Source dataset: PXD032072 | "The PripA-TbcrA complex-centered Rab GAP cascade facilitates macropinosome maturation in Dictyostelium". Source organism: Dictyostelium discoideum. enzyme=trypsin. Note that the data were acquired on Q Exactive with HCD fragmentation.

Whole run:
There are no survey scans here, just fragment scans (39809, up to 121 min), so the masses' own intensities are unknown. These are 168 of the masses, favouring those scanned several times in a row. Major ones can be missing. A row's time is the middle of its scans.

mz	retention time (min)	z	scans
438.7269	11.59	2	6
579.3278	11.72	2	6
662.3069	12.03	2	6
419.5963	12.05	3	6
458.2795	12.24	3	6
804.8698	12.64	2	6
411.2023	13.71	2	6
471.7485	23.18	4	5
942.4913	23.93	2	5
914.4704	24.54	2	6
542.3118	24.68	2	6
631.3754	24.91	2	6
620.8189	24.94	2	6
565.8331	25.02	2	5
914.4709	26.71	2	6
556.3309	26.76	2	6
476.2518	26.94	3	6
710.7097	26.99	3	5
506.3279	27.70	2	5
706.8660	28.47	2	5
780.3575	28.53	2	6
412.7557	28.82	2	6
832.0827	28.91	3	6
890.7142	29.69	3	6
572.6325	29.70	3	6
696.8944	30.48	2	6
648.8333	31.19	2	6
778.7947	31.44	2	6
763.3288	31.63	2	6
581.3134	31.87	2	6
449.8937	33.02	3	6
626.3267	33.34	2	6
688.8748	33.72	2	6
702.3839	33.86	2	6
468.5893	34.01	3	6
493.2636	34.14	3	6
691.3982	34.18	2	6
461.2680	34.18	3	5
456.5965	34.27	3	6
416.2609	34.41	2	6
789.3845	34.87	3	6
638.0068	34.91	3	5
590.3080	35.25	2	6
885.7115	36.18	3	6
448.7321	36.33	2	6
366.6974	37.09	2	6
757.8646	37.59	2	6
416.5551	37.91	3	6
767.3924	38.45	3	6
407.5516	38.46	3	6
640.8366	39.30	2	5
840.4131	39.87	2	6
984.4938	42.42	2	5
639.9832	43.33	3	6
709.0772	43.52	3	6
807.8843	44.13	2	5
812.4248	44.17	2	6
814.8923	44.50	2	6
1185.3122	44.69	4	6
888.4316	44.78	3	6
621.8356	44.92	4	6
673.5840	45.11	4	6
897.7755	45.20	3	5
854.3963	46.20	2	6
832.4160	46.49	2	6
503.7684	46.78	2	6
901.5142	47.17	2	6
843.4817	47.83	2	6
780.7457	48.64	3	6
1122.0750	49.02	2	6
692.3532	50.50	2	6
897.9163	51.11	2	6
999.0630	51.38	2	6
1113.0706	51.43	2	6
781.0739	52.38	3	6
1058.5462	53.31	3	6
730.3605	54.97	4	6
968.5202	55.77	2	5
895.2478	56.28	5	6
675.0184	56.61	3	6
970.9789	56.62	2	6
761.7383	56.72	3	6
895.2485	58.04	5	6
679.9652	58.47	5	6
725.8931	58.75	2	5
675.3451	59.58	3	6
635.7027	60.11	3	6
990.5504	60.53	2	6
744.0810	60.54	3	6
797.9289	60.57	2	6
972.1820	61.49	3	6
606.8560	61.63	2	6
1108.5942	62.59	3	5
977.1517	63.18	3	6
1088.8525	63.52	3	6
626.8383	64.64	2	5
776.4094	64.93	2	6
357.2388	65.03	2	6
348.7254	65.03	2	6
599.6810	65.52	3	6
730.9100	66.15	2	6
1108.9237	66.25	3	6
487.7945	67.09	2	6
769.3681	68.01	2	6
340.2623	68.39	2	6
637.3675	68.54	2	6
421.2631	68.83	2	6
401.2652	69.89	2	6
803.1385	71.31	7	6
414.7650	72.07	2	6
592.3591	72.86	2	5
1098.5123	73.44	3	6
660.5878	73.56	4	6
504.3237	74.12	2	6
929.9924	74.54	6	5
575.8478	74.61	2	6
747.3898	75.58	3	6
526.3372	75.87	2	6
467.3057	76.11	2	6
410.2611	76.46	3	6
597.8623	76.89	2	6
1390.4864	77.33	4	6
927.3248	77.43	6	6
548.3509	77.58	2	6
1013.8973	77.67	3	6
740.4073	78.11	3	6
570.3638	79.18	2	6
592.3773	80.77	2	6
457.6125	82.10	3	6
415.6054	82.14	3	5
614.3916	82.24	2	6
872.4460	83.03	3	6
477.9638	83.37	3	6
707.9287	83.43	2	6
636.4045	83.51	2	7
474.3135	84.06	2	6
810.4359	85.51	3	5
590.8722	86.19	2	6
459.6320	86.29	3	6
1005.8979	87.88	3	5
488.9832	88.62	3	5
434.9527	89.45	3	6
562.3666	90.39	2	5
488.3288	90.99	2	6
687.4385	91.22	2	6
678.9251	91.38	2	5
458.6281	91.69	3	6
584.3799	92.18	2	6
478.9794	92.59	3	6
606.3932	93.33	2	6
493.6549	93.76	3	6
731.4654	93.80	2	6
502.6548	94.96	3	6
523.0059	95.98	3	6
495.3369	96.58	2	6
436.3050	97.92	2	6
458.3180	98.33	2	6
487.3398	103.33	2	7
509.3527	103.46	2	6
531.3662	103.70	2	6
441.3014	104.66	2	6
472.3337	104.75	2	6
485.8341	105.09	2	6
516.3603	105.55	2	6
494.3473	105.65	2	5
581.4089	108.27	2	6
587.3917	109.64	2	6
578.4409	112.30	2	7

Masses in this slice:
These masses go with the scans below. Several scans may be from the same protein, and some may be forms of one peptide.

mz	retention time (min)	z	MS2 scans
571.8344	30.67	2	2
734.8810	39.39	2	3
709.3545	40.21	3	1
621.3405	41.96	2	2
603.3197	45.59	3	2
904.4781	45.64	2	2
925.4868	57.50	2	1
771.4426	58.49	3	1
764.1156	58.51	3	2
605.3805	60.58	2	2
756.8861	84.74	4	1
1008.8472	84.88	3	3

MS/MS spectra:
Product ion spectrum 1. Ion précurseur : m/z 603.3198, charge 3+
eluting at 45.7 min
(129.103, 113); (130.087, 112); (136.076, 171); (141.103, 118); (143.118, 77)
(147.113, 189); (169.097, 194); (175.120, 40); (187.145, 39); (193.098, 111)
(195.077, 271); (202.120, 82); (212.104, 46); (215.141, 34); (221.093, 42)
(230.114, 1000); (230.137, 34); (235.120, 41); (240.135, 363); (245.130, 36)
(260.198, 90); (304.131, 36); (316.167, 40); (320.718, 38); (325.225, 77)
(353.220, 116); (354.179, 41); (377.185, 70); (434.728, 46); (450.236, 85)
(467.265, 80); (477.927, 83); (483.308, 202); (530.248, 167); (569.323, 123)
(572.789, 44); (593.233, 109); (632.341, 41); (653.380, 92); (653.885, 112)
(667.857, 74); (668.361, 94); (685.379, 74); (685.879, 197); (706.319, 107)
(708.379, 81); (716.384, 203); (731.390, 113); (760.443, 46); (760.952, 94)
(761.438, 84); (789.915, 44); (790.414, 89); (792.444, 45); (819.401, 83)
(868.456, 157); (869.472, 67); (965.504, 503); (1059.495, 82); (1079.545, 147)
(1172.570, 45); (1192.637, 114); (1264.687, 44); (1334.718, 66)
Shortlist:
#1 TQFPAALNPHQDDILK (99%)
Source protein: Small ribosomal subunit protein uS2 (rpsA, Q55BY1)
Marked peaks:
(129.103, 113) "y1-18"; (130.087, 112) "y1-17"; (136.076, 171) "?"; (141.103, 118) "int PA-28"; (143.118, 77) "?"
(147.113, 189) "y1"; (169.097, 194) "int PA"; (175.120, 40) "?"; (187.145, 39) "y3(2+)"; (193.098, 111) "?"
(195.077, 271) "?"; (202.120, 82) "a2"; (212.104, 46) "b2-18"; (215.141, 34) "?"; (221.093, 42) "?"
(230.114, 1000) "b2"; (230.137, 34) "?"; (235.120, 41) "int PH"; (240.135, 363) "int PAA"; (245.130, 36) "int FP"
(260.198, 90) "y2"; (304.131, 36) "?"; (316.167, 40) "int FPA"; (320.718, 38) "?"; (325.225, 77) "?"
(353.220, 116) "int PAAL"; (354.179, 41) "?"; (377.185, 70) "b3"; (434.728, 46) "y7(2+)"; (450.236, 85) "?"
(467.265, 80) "int PAALN"; (477.927, 83) "y13(3+)"; (483.308, 202) "?"; (530.248, 167) "?"; (569.323, 123) "?"
(572.789, 44) "?"; (593.233, 109) "int PHQDD"; (632.341, 41) "y11(2+)"; (653.380, 92) "?"; (653.885, 112) "?"
(667.857, 74) "y12(2+)"; (668.361, 94) "y12(2+) iso1"; (685.379, 74) "?"; (685.879, 197) "?"; (706.319, 107) "int PHQDDI"
(708.379, 81) "?"; (716.384, 203) "y13(2+)"; (731.390, 113) "y6"; (760.443, 46) "?"; (760.952, 94) "?"
(761.438, 84) "?"; (789.915, 44) "y14(2+)"; (790.414, 89) "?"; (792.444, 45) "?"; (819.401, 83) "?"
(868.456, 157) "y7"; (869.472, 67) "?"; (965.504, 503) "y8"; (1059.495, 82) "?"; (1079.545, 147) "y9"
(1172.570, 45) "?"; (1192.637, 114) "y10"; (1264.687, 44) "?"; (1334.718, 66) "y12"

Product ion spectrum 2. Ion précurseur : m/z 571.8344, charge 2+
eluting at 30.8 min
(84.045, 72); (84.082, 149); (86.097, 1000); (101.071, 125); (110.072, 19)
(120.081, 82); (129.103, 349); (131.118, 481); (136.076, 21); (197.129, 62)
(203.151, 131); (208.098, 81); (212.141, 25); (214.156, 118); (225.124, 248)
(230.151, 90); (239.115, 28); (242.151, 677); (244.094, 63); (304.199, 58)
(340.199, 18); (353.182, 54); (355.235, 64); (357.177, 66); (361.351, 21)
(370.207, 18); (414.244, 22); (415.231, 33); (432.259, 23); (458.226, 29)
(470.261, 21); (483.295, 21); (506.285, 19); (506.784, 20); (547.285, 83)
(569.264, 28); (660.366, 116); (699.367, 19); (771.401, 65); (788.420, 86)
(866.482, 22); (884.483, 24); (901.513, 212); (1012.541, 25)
Shortlist: no peptide assigned

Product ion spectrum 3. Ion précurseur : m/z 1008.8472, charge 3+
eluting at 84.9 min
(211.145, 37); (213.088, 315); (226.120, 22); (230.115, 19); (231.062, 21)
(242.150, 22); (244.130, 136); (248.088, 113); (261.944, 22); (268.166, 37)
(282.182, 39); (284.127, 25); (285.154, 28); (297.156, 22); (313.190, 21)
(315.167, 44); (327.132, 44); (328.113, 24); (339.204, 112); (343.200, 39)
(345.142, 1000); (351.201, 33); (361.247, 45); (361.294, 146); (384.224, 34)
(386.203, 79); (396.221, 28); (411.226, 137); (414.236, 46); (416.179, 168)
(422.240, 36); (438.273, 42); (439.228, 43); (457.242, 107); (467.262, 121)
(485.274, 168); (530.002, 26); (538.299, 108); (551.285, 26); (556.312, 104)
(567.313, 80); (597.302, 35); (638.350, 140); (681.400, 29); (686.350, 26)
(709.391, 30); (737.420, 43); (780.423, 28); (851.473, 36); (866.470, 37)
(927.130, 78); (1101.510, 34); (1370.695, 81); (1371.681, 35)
Shortlist:
#1 TAAVAAAPVAAVEAVEFTQQPIAEWSAPDN (90%)
Source protein: Small ribosomal subunit protein uS2 (rpsA, Q55BY1)
Marked peaks:
(211.145, 37) "int PI"; (213.088, 315) "int PD"; (226.120, 22) "b3-18"; (230.115, 19) "int TQ"; (231.062, 21) "y2-17"
(242.150, 22) "int AAV"; (244.130, 136) "b3"; (248.088, 113) "y2"; (261.944, 22) "?"; (268.166, 37) "int APV"
(282.182, 39) "int PIA"; (284.127, 25) "int APD"; (285.154, 28) "?"; (297.156, 22) "?"; (313.190, 21) "int AAVA"
(315.167, 44) "?"; (327.132, 44) "y3-18"; (328.113, 24) "y3-17"; (339.204, 112) "int QPI"; (343.200, 39) "b4"
(345.142, 1000) "y3"; (351.201, 33) "?"; (361.247, 45) "?"; (361.294, 146) "?"; (384.224, 34) "?"
(386.203, 79) "?"; (396.221, 28) "b5-18"; (411.226, 137) "int PIAE"; (414.236, 46) "b5"; (416.179, 168) "y4"
(422.240, 36) "?"; (438.273, 42) "int PVAAV"; (439.228, 43) "?"; (457.242, 107) "?"; (467.262, 121) "b6-18"
(485.274, 168) "b6"; (530.002, 26) "?"; (538.299, 108) "b7-18"; (551.285, 26) "?"; (556.312, 104) "b7"
(567.313, 80) "int PVAAVE"; (597.302, 35) "int PIAEW"; (638.350, 140) "?"; (681.400, 29) "?"; (686.350, 26) "?"
(709.391, 30) "?"; (737.420, 43) "?"; (780.423, 28) "?"; (851.473, 36) "?"; (866.470, 37) "?"
(927.130, 78) "?"; (1101.510, 34) "?"; (1370.695, 81) "?"; (1371.681, 35) "?"

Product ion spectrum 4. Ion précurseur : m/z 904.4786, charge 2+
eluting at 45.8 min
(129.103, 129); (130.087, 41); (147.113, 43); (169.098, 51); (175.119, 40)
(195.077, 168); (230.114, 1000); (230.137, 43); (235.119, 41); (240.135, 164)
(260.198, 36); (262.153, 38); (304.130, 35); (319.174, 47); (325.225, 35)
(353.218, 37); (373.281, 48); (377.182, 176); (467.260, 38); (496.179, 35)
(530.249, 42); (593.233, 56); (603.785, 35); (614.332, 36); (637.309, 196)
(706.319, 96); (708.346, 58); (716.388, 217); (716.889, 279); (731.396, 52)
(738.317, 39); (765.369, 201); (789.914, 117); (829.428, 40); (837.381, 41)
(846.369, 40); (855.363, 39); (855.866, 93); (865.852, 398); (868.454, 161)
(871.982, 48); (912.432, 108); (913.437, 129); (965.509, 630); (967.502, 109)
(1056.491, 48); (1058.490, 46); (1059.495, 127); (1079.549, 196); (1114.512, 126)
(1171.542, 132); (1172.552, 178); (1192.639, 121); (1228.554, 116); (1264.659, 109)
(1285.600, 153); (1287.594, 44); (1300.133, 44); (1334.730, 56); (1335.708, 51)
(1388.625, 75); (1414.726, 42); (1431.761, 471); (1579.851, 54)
Same neutral mass as scan 1, in a different charge state and at about the same time. Shared peaks include scan 1's y2, y6, y7, y8, y9, y10, y13(2+) and y14(2+).
Shortlist:
#1 TQFPAALNPHQDDILK (99%)
Source protein: Small ribosomal subunit protein uS2 (rpsA, Q55BY1)
Marked peaks:
(129.103, 129) "y1-18"; (130.087, 41) "y1-17"; (147.113, 43) "y1"; (169.098, 51) "int PA"; (175.119, 40) "?"
(195.077, 168) "?"; (230.114, 1000) "b2"; (230.137, 43) "?"; (235.119, 41) "int PH"; (240.135, 164) "int PAA"
(260.198, 36) "y2"; (262.153, 38) "?"; (304.130, 35) "?"; (319.174, 47) "?"; (325.225, 35) "?"
(353.218, 37) "int PAAL"; (373.281, 48) "y3"; (377.182, 176) "b3"; (467.260, 38) "int PAALN"; (496.179, 35) "int HQDD"
(530.249, 42) "?"; (593.233, 56) "int PHQDD"; (603.785, 35) "?"; (614.332, 36) "?"; (637.309, 196) "?"
(706.319, 96) "int PHQDDI"; (708.346, 58) "?"; (716.388, 217) "y13(2+)"; (716.889, 279) "y13(2+) iso1"; (731.396, 52) "y6"
(738.317, 39) "?"; (765.369, 201) "?"; (789.914, 117) "y14(2+)"; (829.428, 40) "?"; (837.381, 41) "?"
(846.369, 40) "?"; (855.363, 39) "?"; (855.866, 93) "?"; (865.852, 398) "?"; (868.454, 161) "y7"
(871.982, 48) "?"; (912.432, 108) "?"; (913.437, 129) "?"; (965.509, 630) "y8"; (967.502, 109) "?"
(1056.491, 48) "?"; (1058.490, 46) "?"; (1059.495, 127) "?"; (1079.549, 196) "y9"; (1114.512, 126) "?"
(1171.542, 132) "?"; (1172.552, 178) "?"; (1192.639, 121) "y10"; (1228.554, 116) "?"; (1264.659, 109) "?"
(1285.600, 153) "?"; (1287.594, 44) "?"; (1300.133, 44) "?"; (1334.730, 56) "?"; (1335.708, 51) "?"
(1388.625, 75) "?"; (1414.726, 42) "y13-17"; (1431.761, 471) "y13"; (1579.851, 54) "?"

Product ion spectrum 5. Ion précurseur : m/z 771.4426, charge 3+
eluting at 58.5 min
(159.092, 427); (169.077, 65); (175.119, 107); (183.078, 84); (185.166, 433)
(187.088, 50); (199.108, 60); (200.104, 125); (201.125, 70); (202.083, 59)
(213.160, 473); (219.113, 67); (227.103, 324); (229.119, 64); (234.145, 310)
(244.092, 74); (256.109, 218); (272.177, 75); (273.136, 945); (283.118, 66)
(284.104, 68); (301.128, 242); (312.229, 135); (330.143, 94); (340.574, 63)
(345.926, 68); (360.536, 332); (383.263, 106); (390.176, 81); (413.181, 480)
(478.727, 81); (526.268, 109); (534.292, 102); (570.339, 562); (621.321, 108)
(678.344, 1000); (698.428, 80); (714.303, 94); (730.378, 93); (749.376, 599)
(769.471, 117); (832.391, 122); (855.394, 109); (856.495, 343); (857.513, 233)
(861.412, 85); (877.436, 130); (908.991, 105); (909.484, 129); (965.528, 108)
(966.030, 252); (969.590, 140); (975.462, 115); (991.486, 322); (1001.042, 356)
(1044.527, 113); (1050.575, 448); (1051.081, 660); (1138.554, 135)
Shortlist:
#1 VIVAIENPADISVISAKPLGQR and a sodium ion in place of a proton (+21.982 Da), position not fixed by the fragments (90%)
Source protein: Small ribosomal subunit protein uS2 (rpsA, Q55BY1)
Marked peaks:
(159.092, 427) "?"; (169.077, 65) "?"; (175.119, 107) "y1"; (183.078, 84) "?"; (185.166, 433) "a2"
(187.088, 50) "?"; (199.108, 60) "?"; (200.104, 125) "?"; (201.125, 70) "?"; (202.083, 59) "?"
(213.160, 473) "b2"; (219.113, 67) "?"; (227.103, 324) "?"; (229.119, 64) "?"; (234.145, 310) "?"
(244.092, 74) "?"; (256.109, 218) "?"; (272.177, 75) "?"; (273.136, 945) "?"; (283.118, 66) "?"
(284.104, 68) "?"; (301.128, 242) "?"; (312.229, 135) "b3"; (330.143, 94) "?"; (340.574, 63) "?"
(345.926, 68) "?"; (360.536, 332) "?"; (383.263, 106) "b4"; (390.176, 81) "?"; (413.181, 480) "?"
(478.727, 81) "?"; (526.268, 109) "?"; (534.292, 102) "?"; (570.339, 562) "y5"; (621.321, 108) "?"
(678.344, 1000) "?"; (698.428, 80) "y6"; (714.303, 94) "?"; (730.378, 93) "?"; (749.376, 599) "?"
(769.471, 117) "y7"; (832.391, 122) "?"; (855.394, 109) "?"; (856.495, 343) "y8"; (857.513, 233) "?"
(861.412, 85) "?"; (877.436, 130) "?"; (908.991, 105) "y17(2+)"; (909.484, 129) "?"; (965.528, 108) "y18(2+)"
(966.030, 252) "?"; (969.590, 140) "y9"; (975.462, 115) "?"; (991.486, 322) "?"; (1001.042, 356) "y19(2+)"
(1044.527, 113) "b10"; (1050.575, 448) "y20(2+)"; (1051.081, 660) "y20(2+) iso1"; (1138.554, 135) "?"

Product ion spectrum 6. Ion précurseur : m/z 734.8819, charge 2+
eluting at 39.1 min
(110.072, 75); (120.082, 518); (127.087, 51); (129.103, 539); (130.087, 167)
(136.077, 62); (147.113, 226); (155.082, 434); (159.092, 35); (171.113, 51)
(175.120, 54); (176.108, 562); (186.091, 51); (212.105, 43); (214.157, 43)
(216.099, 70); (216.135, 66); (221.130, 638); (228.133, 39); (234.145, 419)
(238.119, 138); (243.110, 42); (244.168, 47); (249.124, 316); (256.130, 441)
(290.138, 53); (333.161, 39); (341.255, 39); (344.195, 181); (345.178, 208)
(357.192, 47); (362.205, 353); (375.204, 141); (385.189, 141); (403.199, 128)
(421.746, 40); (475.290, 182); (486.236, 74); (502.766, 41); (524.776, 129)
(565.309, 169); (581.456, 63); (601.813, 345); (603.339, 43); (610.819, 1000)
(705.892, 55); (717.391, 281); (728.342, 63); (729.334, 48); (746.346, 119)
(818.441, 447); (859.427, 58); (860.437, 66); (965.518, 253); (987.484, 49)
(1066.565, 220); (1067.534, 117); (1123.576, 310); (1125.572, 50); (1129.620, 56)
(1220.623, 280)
Shortlist:
#1 FTPGTFTNQIQSK (99%)
Source protein: Small ribosomal subunit protein uS2 (rpsA, Q55BY1)
Marked peaks:
(110.072, 75) "?"; (120.082, 518) "immonium F"; (127.087, 51) "int PG-28"; (129.103, 539) "y1-18"; (130.087, 167) "y1-17"
(136.077, 62) "?"; (147.113, 226) "y1"; (155.082, 434) "int PG"; (159.092, 35) "?"; (171.113, 51) "?"
(175.120, 54) "?"; (176.108, 562) "?"; (186.091, 51) "?"; (212.105, 43) "?"; (214.157, 43) "?"
(216.099, 70) "int TN"; (216.135, 66) "y2-18"; (221.130, 638) "a2"; (228.133, 39) "?"; (234.145, 419) "y2"
(238.119, 138) "int TPG-18"; (243.110, 42) "int NQ"; (244.168, 47) "?"; (249.124, 316) "b2"; (256.130, 441) "int TPG"
(290.138, 53) "?"; (333.161, 39) "?"; (341.255, 39) "?"; (344.195, 181) "y3-18"; (345.178, 208) "y3-17"
(357.192, 47) "?"; (362.205, 353) "y3"; (375.204, 141) "a4"; (385.189, 141) "b4-18"; (403.199, 128) "b4"
(421.746, 40) "?"; (475.290, 182) "y4"; (486.236, 74) "b5-18"; (502.766, 41) "?"; (524.776, 129) "y9-18(2+)"
(565.309, 169) "?"; (581.456, 63) "?"; (601.813, 345) "y11-18(2+)"; (603.339, 43) "?"; (610.819, 1000) "y11(2+)"
(705.892, 55) "?"; (717.391, 281) "y6"; (728.342, 63) "?"; (729.334, 48) "?"; (746.346, 119) "?"
(818.441, 447) "y7"; (859.427, 58) "?"; (860.437, 66) "?"; (965.518, 253) "y8"; (987.484, 49) "?"
(1066.565, 220) "y9"; (1067.534, 117) "?"; (1123.576, 310) "y10"; (1125.572, 50) "?"; (1129.620, 56) "?"
(1220.623, 280) "y11"

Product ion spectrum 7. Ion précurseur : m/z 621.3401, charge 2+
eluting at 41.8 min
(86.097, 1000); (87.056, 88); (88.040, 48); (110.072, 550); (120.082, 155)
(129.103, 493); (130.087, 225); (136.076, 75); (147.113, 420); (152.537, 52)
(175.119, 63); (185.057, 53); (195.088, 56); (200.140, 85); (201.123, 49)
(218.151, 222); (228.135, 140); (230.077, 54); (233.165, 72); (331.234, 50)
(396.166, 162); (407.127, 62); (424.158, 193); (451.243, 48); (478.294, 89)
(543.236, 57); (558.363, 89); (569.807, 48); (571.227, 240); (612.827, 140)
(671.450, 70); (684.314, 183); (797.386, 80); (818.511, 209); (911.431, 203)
Shortlist:
#1 DNGHFIINLAK (99%)
Source protein: Small ribosomal subunit protein uS2 (rpsA, Q55BY1)
Marked peaks:
(86.097, 1000) "immonium L/I"; (87.056, 88) "immonium N"; (88.040, 48) "a1"; (110.072, 550) "immonium H"; (120.082, 155) "immonium F"
(129.103, 493) "y1-18"; (130.087, 225) "y1-17"; (136.076, 75) "?"; (147.113, 420) "y1"; (152.537, 52) "?"
(175.119, 63) "?"; (185.057, 53) "?"; (195.088, 56) "int GH"; (200.140, 85) "y2-18"; (201.123, 49) "y2-17"
(218.151, 222) "y2"; (228.135, 140) "int IN"; (230.077, 54) "b2"; (233.165, 72) "?"; (331.234, 50) "y3"
(396.166, 162) "a4"; (407.127, 62) "b4-17"; (424.158, 193) "b4"; (451.243, 48) "?"; (478.294, 89) "y8(2+)"
(543.236, 57) "?"; (558.363, 89) "y5"; (569.807, 48) "?"; (571.227, 240) "b5"; (612.827, 140) "p-17(2+)"
(671.450, 70) "y6"; (684.314, 183) "b6"; (797.386, 80) "b7"; (818.511, 209) "y7"; (911.431, 203) "b8"

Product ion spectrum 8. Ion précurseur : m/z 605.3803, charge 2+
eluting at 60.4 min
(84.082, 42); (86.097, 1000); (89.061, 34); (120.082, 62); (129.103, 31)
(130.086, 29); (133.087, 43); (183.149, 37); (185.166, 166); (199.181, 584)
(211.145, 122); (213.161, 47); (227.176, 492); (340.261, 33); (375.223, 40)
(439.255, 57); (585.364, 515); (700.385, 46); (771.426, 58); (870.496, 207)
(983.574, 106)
Shortlist:
#1 LLIVADPLLDK (99%)
Source protein: Small ribosomal subunit protein uS2 (rpsA, Q55BY1)
Marked peaks:
(84.082, 42) "immonium K-17"; (86.097, 1000) "immonium L/I"; (89.061, 34) "?"; (120.082, 62) "?"; (129.103, 31) "y1-18"
(130.086, 29) "y1-17"; (133.087, 43) "?"; (183.149, 37) "int PL-28"; (185.166, 166) "int IV-28"; (199.181, 584) "a2"
(211.145, 122) "int PL"; (213.161, 47) "int IV"; (227.176, 492) "b2"; (340.261, 33) "b3"; (375.223, 40) "y3"
(439.255, 57) "int DPLL"; (585.364, 515) "y5"; (700.385, 46) "y6"; (771.426, 58) "y7"; (870.496, 207) "y8"
(983.574, 106) "y9"

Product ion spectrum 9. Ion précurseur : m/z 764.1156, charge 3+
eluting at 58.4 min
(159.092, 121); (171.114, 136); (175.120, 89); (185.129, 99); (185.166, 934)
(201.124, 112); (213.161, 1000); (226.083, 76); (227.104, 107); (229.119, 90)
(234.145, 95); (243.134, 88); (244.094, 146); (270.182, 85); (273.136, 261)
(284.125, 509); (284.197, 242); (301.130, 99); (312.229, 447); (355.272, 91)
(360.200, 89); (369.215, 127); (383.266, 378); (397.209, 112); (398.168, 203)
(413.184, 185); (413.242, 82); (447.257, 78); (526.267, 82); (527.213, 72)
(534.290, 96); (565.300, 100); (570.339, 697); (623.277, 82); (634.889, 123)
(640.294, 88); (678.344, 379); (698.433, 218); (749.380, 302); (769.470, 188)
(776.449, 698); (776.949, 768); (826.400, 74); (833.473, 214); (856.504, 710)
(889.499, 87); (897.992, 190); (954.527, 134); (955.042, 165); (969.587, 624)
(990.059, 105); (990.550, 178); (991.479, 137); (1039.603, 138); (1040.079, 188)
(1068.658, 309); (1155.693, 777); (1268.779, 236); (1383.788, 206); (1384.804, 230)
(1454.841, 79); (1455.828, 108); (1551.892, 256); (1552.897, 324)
Against scan 5, this peptide measures about 21.98 Da lighter. The peaks in common include that scan's b3, b4, y1, y5, y6, y7, y8 and y9. Moved by the same mass, divided by the ion's charge: that scan's y17(2+) to 897.992, y18(2+) to 954.527, y19(2+) to 990.059.
Shortlist:
#1 VIVAIENPADISVISAKPLGQR (99%)
Source protein: Small ribosomal subunit protein uS2 (rpsA, Q55BY1)
Marked peaks:
(159.092, 121) "?"; (171.114, 136) "int VA"; (175.120, 89) "y1"; (185.129, 99) "int AI"; (185.166, 934) "a2"
(201.124, 112) "int IS"; (213.161, 1000) "b2"; (226.083, 76) "int EN-18"; (227.104, 107) "?"; (229.119, 90) "int DI"
(234.145, 95) "?"; (243.134, 88) "int IE"; (244.094, 146) "int EN"; (270.182, 85) "?"; (273.136, 261) "?"
(284.125, 509) "int PAD"; (284.197, 242) "int IVA"; (301.130, 99) "?"; (312.229, 447) "b3"; (355.272, 91) "a4"
(360.200, 89) "y3"; (369.215, 127) "?"; (383.266, 378) "b4"; (397.209, 112) "int PADI"; (398.168, 203) "int NPAD"
(413.184, 185) "?"; (413.242, 82) "int VAIE"; (447.257, 78) "?"; (526.267, 82) "?"; (527.213, 72) "?"
(534.290, 96) "?"; (565.300, 100) "?"; (570.339, 697) "y5"; (623.277, 82) "?"; (634.889, 123) "y12(2+)"
(640.294, 88) "?"; (678.344, 379) "?"; (698.433, 218) "y6"; (749.380, 302) "?"; (769.470, 188) "y7"
(776.449, 698) "y15(2+)"; (776.949, 768) "y15(2+) iso1"; (826.400, 74) "?"; (833.473, 214) "y16(2+)"; (856.504, 710) "y8"
(889.499, 87) "?"; (897.992, 190) "y17(2+)"; (954.527, 134) "y18(2+)"; (955.042, 165) "?"; (969.587, 624) "y9"
(990.059, 105) "y19(2+)"; (990.550, 178) "?"; (991.479, 137) "?"; (1039.603, 138) "?"; (1040.079, 188) "?"
(1068.658, 309) "y10"; (1155.693, 777) "y11"; (1268.779, 236) "y12"; (1383.788, 206) "y13"; (1384.804, 230) "?"
(1454.841, 79) "y14"; (1455.828, 108) "?"; (1551.892, 256) "y15"; (1552.897, 324) "y15 iso1"

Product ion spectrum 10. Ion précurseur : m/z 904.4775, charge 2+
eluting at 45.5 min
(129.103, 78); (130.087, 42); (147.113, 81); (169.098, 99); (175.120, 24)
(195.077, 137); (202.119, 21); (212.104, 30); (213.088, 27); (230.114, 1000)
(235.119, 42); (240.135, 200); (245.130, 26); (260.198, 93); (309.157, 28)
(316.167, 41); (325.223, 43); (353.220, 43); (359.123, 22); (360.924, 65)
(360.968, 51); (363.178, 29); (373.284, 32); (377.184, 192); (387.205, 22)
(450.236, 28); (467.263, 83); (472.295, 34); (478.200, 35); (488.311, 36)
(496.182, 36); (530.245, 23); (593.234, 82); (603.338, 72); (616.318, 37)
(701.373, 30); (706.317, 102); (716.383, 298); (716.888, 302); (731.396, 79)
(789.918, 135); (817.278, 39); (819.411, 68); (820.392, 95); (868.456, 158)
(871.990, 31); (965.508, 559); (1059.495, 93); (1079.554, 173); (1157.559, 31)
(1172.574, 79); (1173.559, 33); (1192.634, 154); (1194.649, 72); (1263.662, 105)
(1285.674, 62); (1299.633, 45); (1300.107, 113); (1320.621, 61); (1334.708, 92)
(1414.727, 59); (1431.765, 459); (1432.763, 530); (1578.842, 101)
Same precursor as scan 4 and at about the same time. The peaks in common include that scan's y6, y7, y8, y9, y10, y13, y13(2+) and y14(2+).
Shortlist:
#1 TQFPAALNPHQDDILK (99%)
Source protein: Small ribosomal subunit protein uS2 (rpsA, Q55BY1)
Marked peaks:
(129.103, 78) "y1-18"; (130.087, 42) "y1-17"; (147.113, 81) "y1"; (169.098, 99) "int PA"; (175.120, 24) "?"
(195.077, 137) "?"; (202.119, 21) "a2"; (212.104, 30) "b2-18"; (213.088, 27) "b2-17"; (230.114, 1000) "b2"
(235.119, 42) "int PH"; (240.135, 200) "int PAA"; (245.130, 26) "int FP"; (260.198, 93) "y2"; (309.157, 28) "?"
(316.167, 41) "int FPA"; (325.223, 43) "?"; (353.220, 43) "int PAAL"; (359.123, 22) "int QDD"; (360.924, 65) "?"
(360.968, 51) "?"; (363.178, 29) "int PHQ"; (373.284, 32) "y3"; (377.184, 192) "b3"; (387.205, 22) "int FPAA"
(450.236, 28) "?"; (467.263, 83) "int PAALN"; (472.295, 34) "?"; (478.200, 35) "?"; (488.311, 36) "y4"
(496.182, 36) "int HQDD"; (530.245, 23) "?"; (593.234, 82) "int PHQDD"; (603.338, 72) "y5"; (616.318, 37) "b6"
(701.373, 30) "?"; (706.317, 102) "int PHQDDI"; (716.383, 298) "y13(2+)"; (716.888, 302) "y13(2+) iso1"; (731.396, 79) "y6"
(789.918, 135) "y14(2+)"; (817.278, 39) "?"; (819.411, 68) "?"; (820.392, 95) "?"; (868.456, 158) "y7"
(871.990, 31) "?"; (965.508, 559) "y8"; (1059.495, 93) "?"; (1079.554, 173) "y9"; (1157.559, 31) "?"
(1172.574, 79) "?"; (1173.559, 33) "?"; (1192.634, 154) "y10"; (1194.649, 72) "?"; (1263.662, 105) "y11"
(1285.674, 62) "?"; (1299.633, 45) "?"; (1300.107, 113) "?"; (1320.621, 61) "b12"; (1334.708, 92) "y12"
(1414.727, 59) "y13-17"; (1431.765, 459) "y13"; (1432.763, 530) "y13 iso1"; (1578.842, 101) "y14"

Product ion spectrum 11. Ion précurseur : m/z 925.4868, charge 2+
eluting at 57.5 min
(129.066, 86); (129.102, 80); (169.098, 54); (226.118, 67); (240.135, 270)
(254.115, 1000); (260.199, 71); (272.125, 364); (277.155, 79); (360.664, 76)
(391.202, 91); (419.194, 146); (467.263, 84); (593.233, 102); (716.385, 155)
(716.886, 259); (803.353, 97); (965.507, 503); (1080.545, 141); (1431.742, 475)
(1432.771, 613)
Against scan 4, this peptide measures about 42.02 Da heavier. Recurring here: scan 4's y2, y8 and y13(2+). Shifted by that mass: scan 4's b2 to 272.125, b3 to 419.194.
Shortlist:
#1 [+42.0106]-TQFPAALNPHQDDILK (90%)
Source protein: Small ribosomal subunit protein uS2 (rpsA, Q55BY1)
Marked peaks:
(129.066, 86) "?"; (129.102, 80) "y1-18"; (169.098, 54) "int PA"; (226.118, 67) "?"; (240.135, 270) "int PAA"
(254.115, 1000) "b2-18"; (260.199, 71) "y2"; (272.125, 364) "b2"; (277.155, 79) "?"; (360.664, 76) "?"
(391.202, 91) "a3"; (419.194, 146) "b3"; (467.263, 84) "int PAALN"; (593.233, 102) "int PHQDD"; (716.385, 155) "y13(2+)"
(716.886, 259) "y13(2+) iso1"; (803.353, 97) "?"; (965.507, 503) "y8"; (1080.545, 141) "?"; (1431.742, 475) "?"
(1432.771, 613) "?"

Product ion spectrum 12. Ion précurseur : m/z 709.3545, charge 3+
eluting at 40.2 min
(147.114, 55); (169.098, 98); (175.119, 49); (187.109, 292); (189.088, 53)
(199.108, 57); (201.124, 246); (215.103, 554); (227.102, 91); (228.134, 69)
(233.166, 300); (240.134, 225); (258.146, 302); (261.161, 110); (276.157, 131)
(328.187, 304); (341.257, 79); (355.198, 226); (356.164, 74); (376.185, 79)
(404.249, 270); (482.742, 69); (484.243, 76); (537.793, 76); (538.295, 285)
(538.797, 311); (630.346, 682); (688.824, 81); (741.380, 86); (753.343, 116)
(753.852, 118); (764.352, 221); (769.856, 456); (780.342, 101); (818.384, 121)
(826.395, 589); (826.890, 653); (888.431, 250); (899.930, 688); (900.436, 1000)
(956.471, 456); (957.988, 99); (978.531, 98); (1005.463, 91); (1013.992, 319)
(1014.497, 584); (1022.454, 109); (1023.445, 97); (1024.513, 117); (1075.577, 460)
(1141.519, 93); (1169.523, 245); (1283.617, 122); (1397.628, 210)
Shortlist:
#1 VDLFIYRDTDEEPEKEK (99%)
Source protein: Small ribosomal subunit protein uS2 (rpsA, Q55BY1)
Marked peaks:
(147.114, 55) "y1"; (169.098, 98) "?"; (175.119, 49) "?"; (187.109, 292) "a2"; (189.088, 53) "?"
(199.108, 57) "int EP-28"; (201.124, 246) "?"; (215.103, 554) "b2"; (227.102, 91) "int EP"; (228.134, 69) "?"
(233.166, 300) "int LF-28"; (240.134, 225) "?"; (258.146, 302) "y2-18"; (261.161, 110) "int LF"; (276.157, 131) "y2"
(328.187, 304) "b3"; (341.257, 79) "?"; (355.198, 226) "int PEK"; (356.164, 74) "?"; (376.185, 79) "int DLF"
(404.249, 270) "y3"; (482.742, 69) "?"; (484.243, 76) "int EPEK"; (537.793, 76) "?"; (538.295, 285) "?"
(538.797, 311) "?"; (630.346, 682) "y5"; (688.824, 81) "?"; (741.380, 86) "y6-18"; (753.343, 116) "?"
(753.852, 118) "?"; (764.352, 221) "?"; (769.856, 456) "y12(2+)"; (780.342, 101) "?"; (818.384, 121) "?"
(826.395, 589) "y13(2+)"; (826.890, 653) "y13(2+) iso1"; (888.431, 250) "y7"; (899.930, 688) "y14(2+)"; (900.436, 1000) "y14(2+) iso1"
(956.471, 456) "y15(2+)"; (957.988, 99) "?"; (978.531, 98) "?"; (1005.463, 91) "y16-17(2+)"; (1013.992, 319) "y16(2+)"
(1014.497, 584) "y16(2+) iso1"; (1022.454, 109) "?"; (1023.445, 97) "?"; (1024.513, 117) "?"; (1075.577, 460) "?"
(1141.519, 93) "?"; (1169.523, 245) "?"; (1283.617, 122) "?"; (1397.628, 210) "?"

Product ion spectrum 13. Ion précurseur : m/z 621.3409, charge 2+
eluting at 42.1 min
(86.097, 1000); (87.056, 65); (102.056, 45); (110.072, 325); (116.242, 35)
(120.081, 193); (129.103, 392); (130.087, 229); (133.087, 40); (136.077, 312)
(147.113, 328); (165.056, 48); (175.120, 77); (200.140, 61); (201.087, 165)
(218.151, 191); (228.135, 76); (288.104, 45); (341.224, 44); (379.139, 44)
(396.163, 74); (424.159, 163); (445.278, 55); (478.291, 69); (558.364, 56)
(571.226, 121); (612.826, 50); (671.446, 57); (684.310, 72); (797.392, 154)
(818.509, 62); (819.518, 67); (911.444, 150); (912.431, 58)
The same precursor as scan 7 and at about the same time. Shared peaks include scan 7's b7, b8, y1, y2, y5, y6, y7 and y8(2+).
Shortlist:
#1 DNGHFIINLAK (99%)
Source protein: Small ribosomal subunit protein uS2 (rpsA, Q55BY1)
Marked peaks:
(86.097, 1000) "immonium L/I"; (87.056, 65) "immonium N"; (102.056, 45) "?"; (110.072, 325) "immonium H"; (116.242, 35) "?"
(120.081, 193) "immonium F"; (129.103, 392) "y1-18"; (130.087, 229) "y1-17"; (133.087, 40) "?"; (136.077, 312) "?"
(147.113, 328) "y1"; (165.056, 48) "?"; (175.120, 77) "?"; (200.140, 61) "y2-18"; (201.087, 165) "?"
(218.151, 191) "y2"; (228.135, 76) "int IN"; (288.104, 45) "?"; (341.224, 44) "?"; (379.139, 44) "?"
(396.163, 74) "a4"; (424.159, 163) "b4"; (445.278, 55) "y4"; (478.291, 69) "y8(2+)"; (558.364, 56) "y5"
(571.226, 121) "b5"; (612.826, 50) "p-17(2+)"; (671.446, 57) "y6"; (684.310, 72) "b6"; (797.392, 154) "b7"
(818.509, 62) "y7"; (819.518, 67) "?"; (911.444, 150) "b8"; (912.431, 58) "?"

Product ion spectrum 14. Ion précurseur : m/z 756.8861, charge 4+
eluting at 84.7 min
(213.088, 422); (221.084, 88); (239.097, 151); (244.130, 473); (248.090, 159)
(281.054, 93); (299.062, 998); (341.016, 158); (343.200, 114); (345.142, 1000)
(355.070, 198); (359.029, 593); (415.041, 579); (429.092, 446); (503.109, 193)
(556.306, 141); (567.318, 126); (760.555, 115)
Same neutral mass as scan 3, at another charge and at about the same time. The peaks in common include that scan's b3, b4, b7, y2 and y3.
Shortlist:
#1 TAAVAAAPVAAVEAVEFTQQPIAEWSAPDN (60%)
Source protein: Small ribosomal subunit protein uS2 (rpsA, Q55BY1), if the peptide is right
Marked peaks:
(213.088, 422) "?"; (221.084, 88) "?"; (239.097, 151) "?"; (244.130, 473) "b3"; (248.090, 159) "y2"
(281.054, 93) "?"; (299.062, 998) "?"; (341.016, 158) "?"; (343.200, 114) "b4"; (345.142, 1000) "y3"
(355.070, 198) "?"; (359.029, 593) "?"; (415.041, 579) "?"; (429.092, 446) "?"; (503.109, 193) "?"
(556.306, 141) "b7"; (567.318, 126) "int PVAAVE"; (760.555, 115) "?"

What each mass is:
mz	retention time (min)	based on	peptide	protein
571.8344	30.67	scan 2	unknown	-
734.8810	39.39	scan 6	FTPGTFTNQIQSK	rpsA
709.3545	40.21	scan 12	VDLFIYRDTDEEPEKEK	rpsA
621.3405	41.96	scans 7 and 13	DNGHFIINLAK	rpsA
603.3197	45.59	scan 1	TQFPAALNPHQDDILK	rpsA
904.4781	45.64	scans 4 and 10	TQFPAALNPHQDDILK	rpsA
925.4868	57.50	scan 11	[+42.0106]-TQFPAALNPHQDDILK	rpsA
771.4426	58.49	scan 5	VIVAIENPADISVISAKPLGQR with a sodium ion in place of a proton (+21.982 Da) (unlocalised)	rpsA
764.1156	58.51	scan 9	VIVAIENPADISVISAKPLGQR	rpsA
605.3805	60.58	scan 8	LLIVADPLLDK	rpsA
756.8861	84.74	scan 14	TAAVAAAPVAAVEAVEFTQQPIAEWSAPDN (uncertain)	rpsA, if the peptide is right
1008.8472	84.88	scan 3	TAAVAAAPVAAVEAVEFTQQPIAEWSAPDN	rpsA

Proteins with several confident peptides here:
- Scans 1, 3, 4, 5, 6, 7, 8, 9, 10, 11, 12 and 13: 7 peptides of Small ribosomal subunit protein uS2 (rpsA, Q55BY1). These scans cover residues 2-17, 43-53, 64-85, 103-115, 121-131 and 199-245 of its 245 residues. Scan 14 may belong here too.